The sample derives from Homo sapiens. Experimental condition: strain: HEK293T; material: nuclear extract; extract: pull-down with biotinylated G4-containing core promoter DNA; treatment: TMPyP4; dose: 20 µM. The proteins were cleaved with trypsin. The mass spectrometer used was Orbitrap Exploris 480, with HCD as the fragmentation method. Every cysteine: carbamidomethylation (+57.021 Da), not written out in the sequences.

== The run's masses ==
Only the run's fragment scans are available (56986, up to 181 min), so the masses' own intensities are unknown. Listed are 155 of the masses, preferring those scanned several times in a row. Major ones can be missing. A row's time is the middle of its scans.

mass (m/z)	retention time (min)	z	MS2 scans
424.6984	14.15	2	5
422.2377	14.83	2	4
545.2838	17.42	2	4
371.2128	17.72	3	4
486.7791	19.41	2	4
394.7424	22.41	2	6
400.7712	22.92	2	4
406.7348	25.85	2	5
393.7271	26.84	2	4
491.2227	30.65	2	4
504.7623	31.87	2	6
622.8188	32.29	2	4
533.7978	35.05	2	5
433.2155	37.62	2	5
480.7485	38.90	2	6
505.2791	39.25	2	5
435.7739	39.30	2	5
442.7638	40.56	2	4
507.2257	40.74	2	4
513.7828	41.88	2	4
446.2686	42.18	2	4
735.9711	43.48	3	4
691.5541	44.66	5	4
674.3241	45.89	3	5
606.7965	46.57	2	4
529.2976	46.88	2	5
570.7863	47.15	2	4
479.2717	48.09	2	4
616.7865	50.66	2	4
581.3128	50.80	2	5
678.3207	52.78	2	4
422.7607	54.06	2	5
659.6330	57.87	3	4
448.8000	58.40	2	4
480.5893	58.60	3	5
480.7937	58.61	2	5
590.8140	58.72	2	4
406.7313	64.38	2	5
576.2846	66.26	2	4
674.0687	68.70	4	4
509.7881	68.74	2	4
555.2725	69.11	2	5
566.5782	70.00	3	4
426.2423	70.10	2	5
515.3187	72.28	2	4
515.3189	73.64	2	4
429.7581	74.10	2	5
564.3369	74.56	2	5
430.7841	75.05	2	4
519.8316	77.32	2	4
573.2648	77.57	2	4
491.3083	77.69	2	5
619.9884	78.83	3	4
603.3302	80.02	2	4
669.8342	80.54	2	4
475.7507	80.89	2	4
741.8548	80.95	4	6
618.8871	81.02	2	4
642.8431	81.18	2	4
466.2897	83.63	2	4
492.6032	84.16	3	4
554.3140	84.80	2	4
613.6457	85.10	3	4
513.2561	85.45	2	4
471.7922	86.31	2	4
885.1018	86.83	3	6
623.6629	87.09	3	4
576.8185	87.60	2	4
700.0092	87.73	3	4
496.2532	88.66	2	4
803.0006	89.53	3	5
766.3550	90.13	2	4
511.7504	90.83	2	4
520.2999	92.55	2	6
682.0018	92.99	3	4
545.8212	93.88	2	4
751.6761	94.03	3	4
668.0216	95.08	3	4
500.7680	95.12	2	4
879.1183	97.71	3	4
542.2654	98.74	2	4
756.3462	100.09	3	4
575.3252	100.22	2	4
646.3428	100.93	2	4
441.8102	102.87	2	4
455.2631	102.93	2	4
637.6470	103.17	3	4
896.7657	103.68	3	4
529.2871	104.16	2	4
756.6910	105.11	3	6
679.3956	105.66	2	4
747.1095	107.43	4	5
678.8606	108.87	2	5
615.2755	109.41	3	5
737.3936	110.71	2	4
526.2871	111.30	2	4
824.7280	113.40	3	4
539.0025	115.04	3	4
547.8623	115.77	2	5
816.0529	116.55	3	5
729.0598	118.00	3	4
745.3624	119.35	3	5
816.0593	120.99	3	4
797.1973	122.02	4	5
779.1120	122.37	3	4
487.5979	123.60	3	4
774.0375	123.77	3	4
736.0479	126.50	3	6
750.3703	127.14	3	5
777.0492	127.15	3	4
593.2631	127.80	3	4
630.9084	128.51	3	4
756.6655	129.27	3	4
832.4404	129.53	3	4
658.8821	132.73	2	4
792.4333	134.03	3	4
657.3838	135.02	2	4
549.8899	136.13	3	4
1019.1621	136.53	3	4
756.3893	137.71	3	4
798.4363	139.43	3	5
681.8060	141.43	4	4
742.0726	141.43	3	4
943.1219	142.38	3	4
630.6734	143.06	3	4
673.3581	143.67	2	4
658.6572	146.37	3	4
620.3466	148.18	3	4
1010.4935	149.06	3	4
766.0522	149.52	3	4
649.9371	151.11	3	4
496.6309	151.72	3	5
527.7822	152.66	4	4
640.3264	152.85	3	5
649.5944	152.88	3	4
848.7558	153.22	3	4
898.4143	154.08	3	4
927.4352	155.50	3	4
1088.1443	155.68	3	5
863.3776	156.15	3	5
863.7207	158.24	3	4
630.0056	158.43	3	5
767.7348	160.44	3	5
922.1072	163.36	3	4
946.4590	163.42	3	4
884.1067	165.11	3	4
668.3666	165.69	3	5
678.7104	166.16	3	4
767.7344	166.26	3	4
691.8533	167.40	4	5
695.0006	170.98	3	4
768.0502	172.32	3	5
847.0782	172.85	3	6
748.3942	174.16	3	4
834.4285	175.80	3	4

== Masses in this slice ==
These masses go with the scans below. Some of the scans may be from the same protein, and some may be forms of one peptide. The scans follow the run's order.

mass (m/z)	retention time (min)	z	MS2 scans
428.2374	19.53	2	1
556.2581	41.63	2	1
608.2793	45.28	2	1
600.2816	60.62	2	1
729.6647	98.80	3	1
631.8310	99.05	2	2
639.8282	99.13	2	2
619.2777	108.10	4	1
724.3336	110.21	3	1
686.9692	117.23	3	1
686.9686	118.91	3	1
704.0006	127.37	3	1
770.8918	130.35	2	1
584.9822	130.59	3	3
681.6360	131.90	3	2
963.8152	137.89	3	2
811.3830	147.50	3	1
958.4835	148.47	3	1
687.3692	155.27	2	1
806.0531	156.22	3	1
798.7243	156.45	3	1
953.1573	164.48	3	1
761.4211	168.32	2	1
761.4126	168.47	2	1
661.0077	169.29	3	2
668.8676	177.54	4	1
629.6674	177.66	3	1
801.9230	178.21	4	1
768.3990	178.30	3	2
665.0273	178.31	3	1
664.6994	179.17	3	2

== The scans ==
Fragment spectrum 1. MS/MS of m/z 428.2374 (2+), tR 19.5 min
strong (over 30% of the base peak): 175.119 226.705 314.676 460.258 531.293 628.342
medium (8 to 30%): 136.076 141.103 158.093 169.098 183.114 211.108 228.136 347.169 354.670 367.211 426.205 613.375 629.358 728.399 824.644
Likeliest peptide: LNPALGDR
ID confidence: confident
Assigned peaks: 141.103: internal PA-CO, 158.093: y1-NH3, 169.098: internal PA, 175.119: y1, 211.108: b2-NH3, 228.136: b2, 314.676: y6²⁺, 347.169: y3, 460.258: y4, 531.293: y5, 628.342: y6

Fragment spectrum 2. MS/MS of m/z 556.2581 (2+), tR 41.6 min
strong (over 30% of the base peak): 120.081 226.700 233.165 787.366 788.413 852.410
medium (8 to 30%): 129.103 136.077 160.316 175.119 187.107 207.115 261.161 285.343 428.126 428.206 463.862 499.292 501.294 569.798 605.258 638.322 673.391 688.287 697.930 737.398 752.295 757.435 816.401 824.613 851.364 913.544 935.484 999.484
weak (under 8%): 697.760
Likeliest peptide: FLVM[Oxidation]DEADR
ID confidence: confident
Assigned peaks: 120.081: Imm-F, 175.119: y1, 233.165: a2, 261.161: b2, 605.258: y5, 752.295: y6, 787.366: y7-CH4SO, 851.364: y7

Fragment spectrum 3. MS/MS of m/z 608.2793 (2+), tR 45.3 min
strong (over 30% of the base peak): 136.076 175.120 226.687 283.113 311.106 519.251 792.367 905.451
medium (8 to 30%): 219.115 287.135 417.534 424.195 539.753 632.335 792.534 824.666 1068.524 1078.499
Likeliest peptide: M[Oxidation]YLCLSQER
ID confidence: confident
Assigned peaks: 136.076: Imm-Y, 175.120: y1, 283.113: a2, 287.135: y2-NH3, 311.106: b2, 519.251: y4, 632.335: y5, 792.367: y6, 905.451: y7, 1068.524: y8

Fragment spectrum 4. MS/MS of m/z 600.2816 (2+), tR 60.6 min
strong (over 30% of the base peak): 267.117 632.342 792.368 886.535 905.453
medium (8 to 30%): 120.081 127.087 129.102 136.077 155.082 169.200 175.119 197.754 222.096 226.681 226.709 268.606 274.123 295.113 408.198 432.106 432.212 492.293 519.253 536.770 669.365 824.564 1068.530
Relative to scan 3, this peptide measures about 16.00 Da lighter. Shared peaks include that scan's y1, y4, y5, y6, y7 and y8. Shifted by that mass: that scan's b2 to 295.113.
Likeliest peptide: MYLCLSQER
ID confidence: confident
Assigned peaks: 136.077: Imm-Y, 175.119: y1, 267.117: a2, 274.123: internal LC, 295.113: b2, 408.198: b3, 519.253: y4, 632.342: y5, 792.368: y6, 905.453: y7, 1068.530: y8

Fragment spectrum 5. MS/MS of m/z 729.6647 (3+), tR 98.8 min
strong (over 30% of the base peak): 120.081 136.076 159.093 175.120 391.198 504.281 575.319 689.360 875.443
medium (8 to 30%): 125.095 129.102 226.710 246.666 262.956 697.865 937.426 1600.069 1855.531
Likeliest peptide: KAEQM[Oxidation]FGEM[Oxidation]EVWNAISER
ID confidence: fairly confident
Assigned peaks: 120.081: Imm-F, 159.093: Imm-W, 175.120: y1, 391.198: y3, 504.281: y4, 575.319: y5, 689.360: y6, 875.443: y7

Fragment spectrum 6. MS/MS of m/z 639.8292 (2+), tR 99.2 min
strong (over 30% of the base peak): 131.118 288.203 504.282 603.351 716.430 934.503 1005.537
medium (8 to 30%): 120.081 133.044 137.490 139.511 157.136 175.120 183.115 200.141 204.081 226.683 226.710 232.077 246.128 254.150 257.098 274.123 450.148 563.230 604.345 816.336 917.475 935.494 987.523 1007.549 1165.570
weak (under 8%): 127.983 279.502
Likeliest peptide: LCAW[Dioxidation]LVSELR
ID confidence: fairly confident
Assigned peaks: 133.044: Imm-C(cam), 175.120: y1, 204.081: internal CA-CO, 232.077: internal CA, 246.128: a2, 274.123: b2, 288.203: y2, 450.148: internal CAW[Dioxidation], 504.282: y4, 563.230: b4, 603.351: y5, 716.430: y6, 917.475: y7-NH3, 934.503: y7, 987.523: y8-H2O, 1005.537: y8, 1165.570: y9

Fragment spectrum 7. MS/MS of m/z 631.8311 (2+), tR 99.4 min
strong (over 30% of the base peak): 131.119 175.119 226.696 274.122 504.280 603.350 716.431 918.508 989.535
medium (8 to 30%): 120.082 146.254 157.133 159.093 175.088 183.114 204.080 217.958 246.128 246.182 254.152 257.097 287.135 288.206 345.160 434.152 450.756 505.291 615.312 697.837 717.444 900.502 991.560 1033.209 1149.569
Relative to scan 6, the neutral mass is about 16.00 Da lighter. Recurring here: scan 6's b2, y1, y2, y4, y5 and y6. Moved by the same mass: that scan's y7 to 918.508, y8 to 989.535, y9 to 1149.569.
Likeliest peptide: LCAW[Oxidation]LVSELR
ID confidence: fairly confident
Assigned peaks: 159.093: Imm-W, 175.119: y1, 246.128: a2, 274.122: b2, 288.206: y2, 345.160: b3, 434.152: internal CAW[Oxidation], 450.756: y7-H2O²⁺, 504.280: y4, 603.350: y5, 716.431: y6, 900.502: y7-H2O, 918.508: y7, 989.535: y8, 1149.569: y9

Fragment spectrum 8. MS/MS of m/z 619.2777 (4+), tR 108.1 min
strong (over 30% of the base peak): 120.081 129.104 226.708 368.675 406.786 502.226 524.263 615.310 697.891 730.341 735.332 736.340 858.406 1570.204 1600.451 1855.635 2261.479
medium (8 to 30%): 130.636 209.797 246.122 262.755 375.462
Likeliest peptide: TRDELDQFLDKM[Oxidation]DDPDYWR
ID confidence: fairly confident
Assigned peaks: 120.081: Imm-F, 368.675: y5²⁺, 502.226: b4, 524.263: y3, 615.310: b5, 730.341: b6, 735.332: y11²⁺, 736.340: y5, 858.406: b7

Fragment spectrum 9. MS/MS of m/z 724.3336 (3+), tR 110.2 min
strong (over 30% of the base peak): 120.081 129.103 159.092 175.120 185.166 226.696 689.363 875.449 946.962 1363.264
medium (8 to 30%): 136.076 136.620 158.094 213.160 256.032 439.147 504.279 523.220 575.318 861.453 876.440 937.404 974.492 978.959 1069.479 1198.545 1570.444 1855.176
Compared with scan 5, this peptide measures about 15.99 Da lighter. The peaks in common include scan 5's y1, y4, y5, y6 and y7.
Likeliest peptide: KAEQM[Oxidation]FGEMEVWNAISER
ID confidence: leaning
Other possibilities: KAEQMFGEM[Oxidation]EVWNAISER (doubtful)
Assigned peaks, assuming the first: 120.081: Imm-F, 158.094: y1-NH3, 159.092: Imm-W, 175.120: y1, 504.279: y4, 575.318: y5, 689.363: y6, 875.449: y7, 937.404: b8

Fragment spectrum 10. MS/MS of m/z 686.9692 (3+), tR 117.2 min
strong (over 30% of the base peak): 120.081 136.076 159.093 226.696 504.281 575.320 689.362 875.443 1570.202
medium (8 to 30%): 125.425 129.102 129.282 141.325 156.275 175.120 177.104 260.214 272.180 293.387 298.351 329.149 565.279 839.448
Against scan 5, the neutral mass is about 128.09 Da lighter. The peaks in common include that scan's y1, y4, y5, y6 and y7.
Likeliest peptide: AEQM[Oxidation]FGEM[Oxidation]EVWNAISER
ID confidence: fairly confident
Assigned peaks: 120.081: Imm-F, 159.093: Imm-W, 175.120: y1, 329.149: b3, 504.281: y4, 575.320: y5, 689.362: y6, 875.443: y7

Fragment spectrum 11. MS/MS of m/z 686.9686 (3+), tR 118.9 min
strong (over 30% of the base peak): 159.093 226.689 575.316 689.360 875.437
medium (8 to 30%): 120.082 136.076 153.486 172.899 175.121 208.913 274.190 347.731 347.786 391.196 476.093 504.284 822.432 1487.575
The same precursor as scan 10, but 2 min later. Shared peaks include that scan's y1, y4, y5, y6 and y7.
Likeliest peptide: AEQM[Oxidation]FGEM[Oxidation]EVWNAISER
ID confidence: fairly confident
Assigned peaks: 120.082: Imm-F, 159.093: Imm-W, 175.121: y1, 391.196: y3, 504.284: y4, 575.316: y5, 689.360: y6, 875.437: y7

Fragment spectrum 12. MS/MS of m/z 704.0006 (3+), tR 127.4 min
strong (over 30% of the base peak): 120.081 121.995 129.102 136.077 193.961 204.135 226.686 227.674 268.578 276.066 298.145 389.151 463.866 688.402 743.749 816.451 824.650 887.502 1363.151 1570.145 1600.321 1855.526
Likeliest peptide: DCIIVGGM[Oxidation]DM[Oxidation]VAQALELSR
ID confidence: fairly confident
Assigned peaks: 276.066: b2, 389.151: b3, 688.402: y6, 816.451: y7, 887.502: y8

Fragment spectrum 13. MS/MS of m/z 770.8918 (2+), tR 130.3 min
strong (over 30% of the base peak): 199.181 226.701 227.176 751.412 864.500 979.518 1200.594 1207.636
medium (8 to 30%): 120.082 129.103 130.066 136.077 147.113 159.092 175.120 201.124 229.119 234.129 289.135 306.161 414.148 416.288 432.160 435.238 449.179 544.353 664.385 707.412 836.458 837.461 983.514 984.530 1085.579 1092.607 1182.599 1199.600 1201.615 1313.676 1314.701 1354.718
Likeliest peptide: WFDLDLSTKPYR
ID confidence: confident
Assigned peaks: 120.082: Imm-F, 136.077: Imm-Y, 159.092: Imm-W, 175.120: y1, 306.161: a2, 435.238: y3, 449.179: b3, 664.385: y5, 751.412: y6, 864.500: y7, 979.518: y8, 1092.607: y9, 1207.636: y10, 1354.718: y11

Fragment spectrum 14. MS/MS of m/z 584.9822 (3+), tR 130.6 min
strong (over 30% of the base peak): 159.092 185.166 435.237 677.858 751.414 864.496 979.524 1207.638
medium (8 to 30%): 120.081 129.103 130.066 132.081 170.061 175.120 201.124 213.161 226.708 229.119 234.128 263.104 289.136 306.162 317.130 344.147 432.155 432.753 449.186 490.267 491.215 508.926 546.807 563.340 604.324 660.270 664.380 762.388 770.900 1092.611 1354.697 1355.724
Relative to scan 13, this peptide measures about 212.16 Da heavier. The peaks in common include that scan's y3, y5, y6, y7, y8, y9, y10 and y11.
Likeliest peptide: LVWFDLDLSTKPYR
ID confidence: confident
Assigned peaks: 120.081: Imm-F, 159.092: Imm-W, 175.120: y1, 185.166: a2, 201.124: internal LS, 213.161: b2, 229.119: internal DL, 263.104: internal FD, 344.147: internal DLD, 432.753: y7²⁺, 435.237: y3, 449.186: internal WFD, 490.267: y8²⁺, 491.215: internal FDLD, 546.807: y9²⁺, 563.340: y4, 604.324: y10²⁺, 664.380: y5, 677.858: y11²⁺, 751.414: y6, 762.388: y12-NH3²⁺, 770.900: y12²⁺, 864.496: y7, 979.524: y8, 1092.611: y9, 1207.638: y10, 1354.697: y11

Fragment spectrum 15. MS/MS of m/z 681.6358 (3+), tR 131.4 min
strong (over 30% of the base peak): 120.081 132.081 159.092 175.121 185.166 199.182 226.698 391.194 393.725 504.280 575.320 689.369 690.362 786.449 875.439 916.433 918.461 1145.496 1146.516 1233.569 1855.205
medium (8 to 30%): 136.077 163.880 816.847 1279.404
Likeliest peptide: AEQM[Oxidation]FGEMEVWNAISER
ID confidence: tentative
Other possibilities: AEQMFGEM[Oxidation]EVWNAISER (tentative)
Assigned peaks, assuming the first: 120.081: Imm-F, 159.092: Imm-W, 175.121: y1, 391.194: y3, 504.280: y4, 575.320: y5, 689.369: y6, 875.439: y7

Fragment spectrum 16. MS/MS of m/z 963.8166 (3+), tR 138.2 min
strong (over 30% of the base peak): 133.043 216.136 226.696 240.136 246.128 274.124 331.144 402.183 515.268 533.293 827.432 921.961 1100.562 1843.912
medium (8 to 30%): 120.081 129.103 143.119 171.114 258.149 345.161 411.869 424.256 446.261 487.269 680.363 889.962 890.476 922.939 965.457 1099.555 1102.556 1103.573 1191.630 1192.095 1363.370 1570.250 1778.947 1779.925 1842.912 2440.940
Likeliest peptide: GICIALGM[Oxidation]SKPPANITM[Oxidation]FQFFSGIEK
ID confidence: fairly confident
Assigned peaks: 120.081: Imm-F, 129.103: y1-H2O, 133.043: Imm-C(cam), 143.119: a2, 171.114: b2, 258.149: y2-H2O, 331.144: b3, 345.161: internal CIA, 446.261: y4, 487.269: a5, 515.268: b5, 533.293: y5, 680.363: y6, 827.432: y7, 889.962: y16-CH4SO²⁺, 921.961: y16²⁺, 1102.556: y9, 1842.912: y16, 1843.912: y16 iso1

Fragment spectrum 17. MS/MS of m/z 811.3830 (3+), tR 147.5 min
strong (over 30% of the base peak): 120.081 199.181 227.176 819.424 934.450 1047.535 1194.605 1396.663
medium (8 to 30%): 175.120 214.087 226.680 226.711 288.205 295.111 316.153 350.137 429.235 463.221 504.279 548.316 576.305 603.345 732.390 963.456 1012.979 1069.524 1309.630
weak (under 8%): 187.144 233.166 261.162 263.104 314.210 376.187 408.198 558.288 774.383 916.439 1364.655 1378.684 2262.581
Likeliest peptide: no peptide assigned

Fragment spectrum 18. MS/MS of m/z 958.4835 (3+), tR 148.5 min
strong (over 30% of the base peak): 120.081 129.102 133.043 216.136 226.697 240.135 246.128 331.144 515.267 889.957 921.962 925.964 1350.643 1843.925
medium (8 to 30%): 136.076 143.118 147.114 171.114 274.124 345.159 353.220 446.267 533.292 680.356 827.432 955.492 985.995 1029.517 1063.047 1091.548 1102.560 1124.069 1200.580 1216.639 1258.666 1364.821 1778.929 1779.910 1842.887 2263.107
Against scan 16, this peptide measures about 16.00 Da lighter. Recurring here: scan 16's b3, b5, y4, y5, y6, y7, y9 and y16²⁺.
Likeliest peptide: GICIALGMSKPPANITM[Oxidation]FQFFSGIEK
ID confidence: confident
Assigned peaks: 120.081: Imm-F, 129.102: y1-H2O, 133.043: Imm-C(cam), 143.118: a2, 147.114: y1, 171.114: b2, 216.136: internal SK, 246.128: internal IC-CO, 274.124: internal IC, 331.144: b3, 345.159: internal CIA, 446.267: y4, 515.267: b5, 533.292: y5, 680.356: y6, 827.432: y7, 889.957: y16-CH4SO²⁺, 921.962: y16²⁺, 955.492: y8, 1029.517: y18²⁺, 1102.560: y9, 1350.643: y11

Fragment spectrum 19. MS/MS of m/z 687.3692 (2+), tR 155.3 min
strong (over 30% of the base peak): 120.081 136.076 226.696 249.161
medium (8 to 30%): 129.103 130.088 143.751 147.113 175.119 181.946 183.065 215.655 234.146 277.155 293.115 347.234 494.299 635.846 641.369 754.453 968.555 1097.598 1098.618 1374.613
Likeliest peptide: IYEDVLFFLSK
ID confidence: confident
Assigned peaks: 120.081: Imm-F, 129.103: y1-H2O, 130.088: y1-NH3, 136.076: Imm-Y, 147.113: y1, 234.146: y2, 249.161: a2, 277.155: b2, 293.115: internal YE, 347.234: y3, 494.299: y4, 641.369: y5, 754.453: y6, 968.555: y8, 1097.598: y9

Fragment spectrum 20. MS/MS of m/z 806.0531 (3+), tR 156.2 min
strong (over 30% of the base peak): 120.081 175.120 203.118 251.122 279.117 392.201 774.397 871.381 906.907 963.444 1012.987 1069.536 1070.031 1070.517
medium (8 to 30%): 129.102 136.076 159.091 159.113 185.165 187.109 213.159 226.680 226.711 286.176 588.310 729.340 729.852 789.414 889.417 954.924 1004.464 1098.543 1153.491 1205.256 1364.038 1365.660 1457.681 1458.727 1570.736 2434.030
Likeliest peptide: FMLVLASNQPEQFDWAINDR with a sodium ion in place of a proton (+21.982 Da); the site is not settled
ID confidence: tentative
Assigned peaks: 120.081: Imm-F, 159.091: Imm-W, 175.120: y1, 185.165: internal LV-CO, 213.159: internal LV, 251.122: a2, 279.117: b2, 392.201: b3, 588.310: y5, 774.397: y6, 871.381: y14²⁺, 889.417: y7, 906.907: y15²⁺, 954.924: y16-NH3²⁺, 963.444: y16²⁺, 1004.464: y17-NH3²⁺, 1012.987: y17²⁺, 1069.536: y18²⁺, 1070.031: y18²⁺ iso1

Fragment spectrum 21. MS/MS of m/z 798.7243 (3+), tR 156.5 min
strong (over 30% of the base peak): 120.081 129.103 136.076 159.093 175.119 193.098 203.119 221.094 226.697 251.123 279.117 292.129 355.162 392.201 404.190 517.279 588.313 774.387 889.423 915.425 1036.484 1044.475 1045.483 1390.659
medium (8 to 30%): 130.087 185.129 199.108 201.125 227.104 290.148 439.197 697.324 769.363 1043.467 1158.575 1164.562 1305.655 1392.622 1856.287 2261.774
Likeliest peptide: FMLVLASNQPEQFDWAINDR
ID confidence: confident
Assigned peaks: 120.081: Imm-F, 159.093: Imm-W, 175.119: y1, 185.129: internal LA, 199.108: internal PE-CO, 227.104: internal PE, 251.123: a2, 279.117: b2, 290.148: y2, 355.162: internal QPE, 392.201: b3, 404.190: y3, 517.279: y4, 588.313: y5, 774.387: y6, 889.423: y7, 1036.484: y8, 1164.562: y9, 1390.659: y11

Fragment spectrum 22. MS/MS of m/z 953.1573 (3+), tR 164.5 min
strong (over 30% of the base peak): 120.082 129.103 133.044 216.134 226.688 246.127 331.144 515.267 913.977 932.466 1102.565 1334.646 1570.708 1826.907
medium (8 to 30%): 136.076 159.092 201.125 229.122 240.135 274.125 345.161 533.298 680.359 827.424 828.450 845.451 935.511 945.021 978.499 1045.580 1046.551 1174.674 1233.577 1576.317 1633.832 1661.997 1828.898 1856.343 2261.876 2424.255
Compared with scan 18, this peptide measures about 15.98 Da lighter. Shared peaks include scan 18's b3, b5, y5, y6, y7 and y9. Moved by the same mass, divided by the ion's charge: that scan's y11 to 1334.646, y16²⁺ to 913.977.
Likeliest peptide: GICIALGMSKPPANITMFQFFSGIEK
ID confidence: fairly confident
Assigned peaks: 120.082: Imm-F, 129.103: y1-H2O, 133.044: Imm-C(cam), 331.144: b3, 345.161: internal CIA, 515.267: b5, 533.298: y5, 680.359: y6, 827.424: y7, 913.977: y16²⁺, 1102.565: y9, 1233.577: y10, 1334.646: y11, 1826.907: y16

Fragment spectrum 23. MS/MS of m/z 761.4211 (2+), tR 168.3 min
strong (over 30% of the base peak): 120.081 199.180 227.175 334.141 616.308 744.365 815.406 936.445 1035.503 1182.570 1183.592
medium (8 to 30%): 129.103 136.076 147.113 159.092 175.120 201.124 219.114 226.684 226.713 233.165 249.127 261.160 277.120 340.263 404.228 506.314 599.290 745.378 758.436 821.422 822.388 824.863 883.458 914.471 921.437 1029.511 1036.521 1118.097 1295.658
Likeliest peptide: LLLFVDEADAFLR
ID confidence: confident
Assigned peaks: 120.081: Imm-F, 175.120: y1, 199.180: a2, 219.114: internal AF, 227.175: b2, 233.165: internal LF-CO, 261.160: internal LF, 334.141: internal DAF, 340.263: b3, 506.314: y4, 821.422: y7, 936.445: y8, 1035.503: y9, 1182.570: y10, 1295.658: y11

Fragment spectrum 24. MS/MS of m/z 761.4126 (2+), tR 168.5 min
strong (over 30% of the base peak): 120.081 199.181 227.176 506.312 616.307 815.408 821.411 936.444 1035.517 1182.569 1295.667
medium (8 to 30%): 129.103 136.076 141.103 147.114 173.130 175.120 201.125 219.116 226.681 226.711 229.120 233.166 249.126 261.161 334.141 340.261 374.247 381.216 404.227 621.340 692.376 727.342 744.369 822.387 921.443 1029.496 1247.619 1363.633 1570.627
The same precursor as scan 23 and at about the same time. Recurring here: that scan's b3, y1, y4, y7, y8, y9, y10 and y11.
Likeliest peptide: LLLFVDEADAFLR
ID confidence: fairly confident
Assigned peaks: 120.081: Imm-F, 175.120: y1, 199.181: a2, 219.116: internal AF, 227.176: b2, 233.166: internal LF-CO, 261.161: internal LF, 334.141: internal DAF, 340.261: b3, 374.247: internal LLF, 506.312: y4, 621.340: y5, 692.376: y6, 821.411: y7, 936.444: y8, 1035.517: y9, 1182.569: y10, 1295.667: y11

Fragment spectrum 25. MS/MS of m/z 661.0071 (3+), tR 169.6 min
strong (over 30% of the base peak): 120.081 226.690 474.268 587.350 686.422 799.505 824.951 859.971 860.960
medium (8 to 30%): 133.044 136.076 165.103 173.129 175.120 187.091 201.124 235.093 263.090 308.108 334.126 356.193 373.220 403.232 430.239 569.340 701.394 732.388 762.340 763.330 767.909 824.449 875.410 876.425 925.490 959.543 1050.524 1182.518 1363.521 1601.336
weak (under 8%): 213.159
Likeliest peptide: LSEDPYGIFCLVLTPTR
ID confidence: confident
Assigned peaks: 120.081: Imm-F, 133.044: Imm-C(cam), 136.076: Imm-Y, 173.129: a2, 175.120: y1, 201.124: b2, 213.159: internal LV, 308.108: internal FC, 356.193: y3-NH3, 373.220: y3, 474.268: y4, 569.340: y5-H2O, 587.350: y5, 686.422: y6, 762.340: b7, 799.505: y7, 875.410: b8, 959.543: y8, 1182.518: b10

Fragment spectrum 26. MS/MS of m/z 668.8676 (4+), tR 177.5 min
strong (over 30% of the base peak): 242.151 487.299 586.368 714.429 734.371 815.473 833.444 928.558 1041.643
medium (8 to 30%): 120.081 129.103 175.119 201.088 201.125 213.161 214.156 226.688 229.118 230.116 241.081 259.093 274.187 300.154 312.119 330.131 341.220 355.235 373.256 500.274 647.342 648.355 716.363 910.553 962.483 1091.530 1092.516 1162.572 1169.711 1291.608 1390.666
Likeliest peptide: KLEEFSVEEAEVLQILTQVNVVR
ID confidence: confident
Assigned peaks: 120.081: Imm-F, 175.119: y1, 201.088: internal EA, 201.125: internal VE-CO, 213.161: internal VL, 214.156: internal LQ-CO, 229.118: internal VE, 230.116: internal TQ, 241.081: internal EE-H2O, 242.151: internal LQ, 259.093: internal EE, 274.187: y2, 300.154: internal AEV, 312.119: internal EEA-H2O, 330.131: internal EEA, 341.220: internal VLQ, 355.235: internal LQI, 373.256: y3, 487.299: y4, 500.274: b4, 586.368: y5, 647.342: b5, 714.429: y6, 716.363: b6-H2O, 734.371: b6, 815.473: y7, 833.444: b7, 910.553: y8-H2O, 928.558: y8, 962.483: b8, 1041.643: y9, 1091.530: b9, 1162.572: b10, 1169.711: y10, 1291.608: b11, 1390.666: b12

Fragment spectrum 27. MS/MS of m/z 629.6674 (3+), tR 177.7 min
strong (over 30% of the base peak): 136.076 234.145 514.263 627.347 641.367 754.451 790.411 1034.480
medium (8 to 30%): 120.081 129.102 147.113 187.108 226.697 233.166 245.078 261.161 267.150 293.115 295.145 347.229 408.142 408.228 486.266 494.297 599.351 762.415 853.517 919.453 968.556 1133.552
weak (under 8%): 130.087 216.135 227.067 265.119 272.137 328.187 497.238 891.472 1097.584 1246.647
Against scan 19, the neutral mass is about 513.26 Da heavier. The peaks in common include scan 19's y1, y2, y3, y4, y5, y6 and y9. Shifted by that mass: that scan's b2 to 790.411 (b6 here).
Likeliest peptide: DRLEIYEDVLFFLSK
ID confidence: confident
Assigned peaks: 120.081: Imm-F, 129.102: y1-H2O, 130.087: y1-NH3, 136.076: Imm-Y, 147.113: y1, 216.135: y2-H2O, 227.067: internal ED-H2O, 233.166: internal LF-CO, 234.145: y2, 245.078: internal ED, 261.161: internal LF, 265.119: internal YE-CO, 267.150: internal FF-CO, 272.137: b2, 293.115: internal YE, 295.145: internal FF, 328.187: internal DVL, 347.229: y3, 408.142: internal YED, 408.228: internal LFF, 486.266: a4, 494.297: y4, 497.238: b4-NH3, 514.263: b4, 599.351: a5, 627.347: b5, 641.367: y5, 754.451: y6, 762.415: a6, 790.411: b6, 853.517: y7, 919.453: b7, 1034.480: b8, 1097.584: y9, 1133.552: b9

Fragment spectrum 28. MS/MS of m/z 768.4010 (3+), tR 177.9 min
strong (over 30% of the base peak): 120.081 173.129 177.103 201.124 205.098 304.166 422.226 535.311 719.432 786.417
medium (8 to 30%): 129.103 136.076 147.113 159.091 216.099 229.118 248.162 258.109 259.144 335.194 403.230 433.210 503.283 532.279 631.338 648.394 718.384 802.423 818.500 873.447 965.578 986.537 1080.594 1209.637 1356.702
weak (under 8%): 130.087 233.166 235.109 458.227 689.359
Likeliest peptide: GFVVEVNTTFEDFVAIISSTK
ID confidence: confident
Assigned peaks: 120.081: Imm-F, 129.103: y1-H2O, 130.087: y1-NH3, 147.113: y1, 173.129: internal IS-CO, 177.103: a2, 201.124: internal IS, 205.098: b2, 216.099: internal NT, 229.118: internal VE, 248.162: y2, 304.166: b3, 335.194: y3, 422.226: y4, 433.210: internal DFVA, 532.279: b5, 535.311: y5, 648.394: y6, 719.432: y7, 818.500: y8, 965.578: y9, 1080.594: y10, 1209.637: y11, 1356.702: y12

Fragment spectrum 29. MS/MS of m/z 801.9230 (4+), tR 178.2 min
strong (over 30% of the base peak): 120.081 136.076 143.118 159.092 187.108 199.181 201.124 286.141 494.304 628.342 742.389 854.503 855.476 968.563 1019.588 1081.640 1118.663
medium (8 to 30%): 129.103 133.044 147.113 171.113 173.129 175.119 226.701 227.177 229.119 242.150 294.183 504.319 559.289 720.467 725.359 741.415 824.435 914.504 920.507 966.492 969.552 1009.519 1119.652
Likeliest peptide: SVAWNPSPAVCLVAAAVEDSVLLLNPALGDR
ID confidence: fairly confident
Assigned peaks: 133.044: Imm-C(cam), 159.092: Imm-W, 175.119: y1, 187.108: b2, 242.150: internal VAA, 286.141: internal LGD, 628.342: y6, 725.359: y7-NH3, 742.389: y7, 855.476: y8, 968.563: y9, 1009.519: b10, 1081.640: y10

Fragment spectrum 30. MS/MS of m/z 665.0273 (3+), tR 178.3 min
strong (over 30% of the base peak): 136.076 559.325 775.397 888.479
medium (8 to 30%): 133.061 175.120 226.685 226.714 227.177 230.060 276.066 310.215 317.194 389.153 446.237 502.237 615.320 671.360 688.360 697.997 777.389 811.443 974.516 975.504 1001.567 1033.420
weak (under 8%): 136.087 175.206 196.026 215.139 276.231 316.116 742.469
Likeliest peptide: N[Deamidated]CLLLLTYLISELEAAR
ID confidence: confident
Assigned peaks: 136.076: Imm-Y, 175.120: y1, 215.139: internal LT, 227.177: internal LL, 276.066: b2, 317.194: y3, 389.153: b3, 446.237: y4, 502.237: b4, 559.325: y5, 615.320: b5, 688.360: y6, 775.397: y7, 811.443: b7-H2O, 888.479: y8, 974.516: b8-H2O, 975.504: b8-NH3, 1001.567: y9

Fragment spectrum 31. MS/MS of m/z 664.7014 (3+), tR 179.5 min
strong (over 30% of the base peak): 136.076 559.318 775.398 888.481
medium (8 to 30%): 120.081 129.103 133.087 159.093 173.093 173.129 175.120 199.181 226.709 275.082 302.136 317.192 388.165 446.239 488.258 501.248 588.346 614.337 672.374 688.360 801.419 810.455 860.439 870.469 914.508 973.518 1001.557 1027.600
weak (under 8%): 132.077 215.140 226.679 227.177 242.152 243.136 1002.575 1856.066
Against scan 30, this peptide measures about 0.98 Da lighter. Shared peaks include that scan's y1, y3, y4, y5, y6, y7, y8 and y9. Moved by the same mass: scan 30's b2 to 275.082, b3 to 388.165, b4 to 501.248, b5 to 614.337.
Likeliest peptide: NCLLLLTYLISELEAAR
ID confidence: confident
Assigned peaks: 136.076: Imm-Y, 175.120: y1, 199.181: internal LL-CO, 215.140: internal LT, 227.177: internal LL, 243.136: internal EL, 275.082: b2, 317.192: y3, 388.165: b3, 446.239: y4, 501.248: b4, 559.318: y5, 614.337: b5, 688.360: y6, 775.398: y7, 810.455: b7-H2O, 870.469: y8-H2O, 888.481: y8, 973.518: b8-H2O, 1001.557: y9

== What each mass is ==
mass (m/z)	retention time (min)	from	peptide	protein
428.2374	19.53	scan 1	LNPALGDR	BOP1
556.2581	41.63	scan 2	FLVM[Oxidation]DEADR	DDX49
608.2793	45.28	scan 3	M[Oxidation]YLCLSQER	RBPJ
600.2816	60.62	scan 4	MYLCLSQER	RBPJ
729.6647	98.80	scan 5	KAEQM[Oxidation]FGEM[Oxidation]EVWNAISER	PRPF40A
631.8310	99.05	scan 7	LCAW[Oxidation]LVSELR	FAM98A
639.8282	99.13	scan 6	LCAW[Dioxidation]LVSELR	FAM98A
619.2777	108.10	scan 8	TRDELDQFLDKM[Oxidation]DDPDYWR	BOP1
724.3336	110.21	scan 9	KAEQM[Oxidation]FGEMEVWNAISER (site uncertain)	PRPF40A
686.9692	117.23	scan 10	AEQM[Oxidation]FGEM[Oxidation]EVWNAISER	PRPF40A
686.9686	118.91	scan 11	AEQM[Oxidation]FGEM[Oxidation]EVWNAISER	PRPF40A
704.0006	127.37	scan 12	DCIIVGGM[Oxidation]DM[Oxidation]VAQALELSR	DDX49
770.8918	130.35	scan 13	WFDLDLSTKPYR	BOP1
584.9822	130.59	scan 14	LVWFDLDLSTKPYR	BOP1
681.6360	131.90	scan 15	AEQM[Oxidation]FGEMEVWNAISER (site uncertain)	PRPF40A
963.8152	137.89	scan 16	GICIALGM[Oxidation]SKPPANITM[Oxidation]FQFFSGIEK	FAM98A
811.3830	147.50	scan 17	unknown	-
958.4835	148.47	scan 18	GICIALGMSKPPANITM[Oxidation]FQFFSGIEK	FAM98A
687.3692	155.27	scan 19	IYEDVLFFLSK	PRPF40A
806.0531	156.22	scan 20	FMLVLASNQPEQFDWAINDR and a sodium ion in place of a proton (+21.982 Da), position not fixed by the fragments (only a guess)	ATAD3A, if the peptide is right
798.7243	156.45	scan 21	FMLVLASNQPEQFDWAINDR	ATAD3A
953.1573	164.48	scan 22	GICIALGMSKPPANITMFQFFSGIEK	FAM98A
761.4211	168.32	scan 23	LLLFVDEADAFLR	ATAD3A (or a close relative)
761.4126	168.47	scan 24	LLLFVDEADAFLR	ATAD3A (or a close relative)
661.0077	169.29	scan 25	LSEDPYGIFCLVLTPTR	DDX49
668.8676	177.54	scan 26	KLEEFSVEEAEVLQILTQVNVVR	DDX49
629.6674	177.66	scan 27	DRLEIYEDVLFFLSK	PRPF40A
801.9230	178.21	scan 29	SVAWNPSPAVCLVAAAVEDSVLLLNPALGDR	BOP1
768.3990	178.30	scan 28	GFVVEVNTTFEDFVAIISSTK	PRPF40A
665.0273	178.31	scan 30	N[Deamidated]CLLLLTYLISELEAAR	FAM98A
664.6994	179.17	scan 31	NCLLLLTYLISELEAAR	FAM98A

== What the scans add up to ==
- Scans 1, 8, 13, 14 and 29: 5 peptides of Ribosome biogenesis protein BOP1 (BOP1, Q14137). These scans cover residues 165-183, 459-489 and 644-657 of its 746 residues.
- Scans 2, 12, 25 and 26: 4 peptides of Probable ATP-dependent RNA helicase DDX49 (DDX49, Q9Y6V7). These scans cover residues 64-80, 101-119, 148-156 and 370-392 of its 483 residues.
- Scans 5, 9, 10, 11, 15, 19, 27 and 28: 5 peptides of Pre-mRNA-processing factor 40 homolog A (PRPF40A, O75400). These scans cover residues 485-517 and 687-707 of its 957 residues.
- Scans 6, 7, 16, 18, 22, 30 and 31: 3 peptides of Protein FAM98A (FAM98A, Q8NCA5). These scans cover residues 45-54, 107-123 and 148-173 of its 518 residues.
- Scans 21, 23 and 24: 2 peptides of ATPase family AAA domain-containing protein 3A (ATAD3A, Q9NVI7). These scans cover residues 406-418 and 447-466 of its 586 residues. 1 of the peptides could also come from a close relative. Scan 20 may belong here too.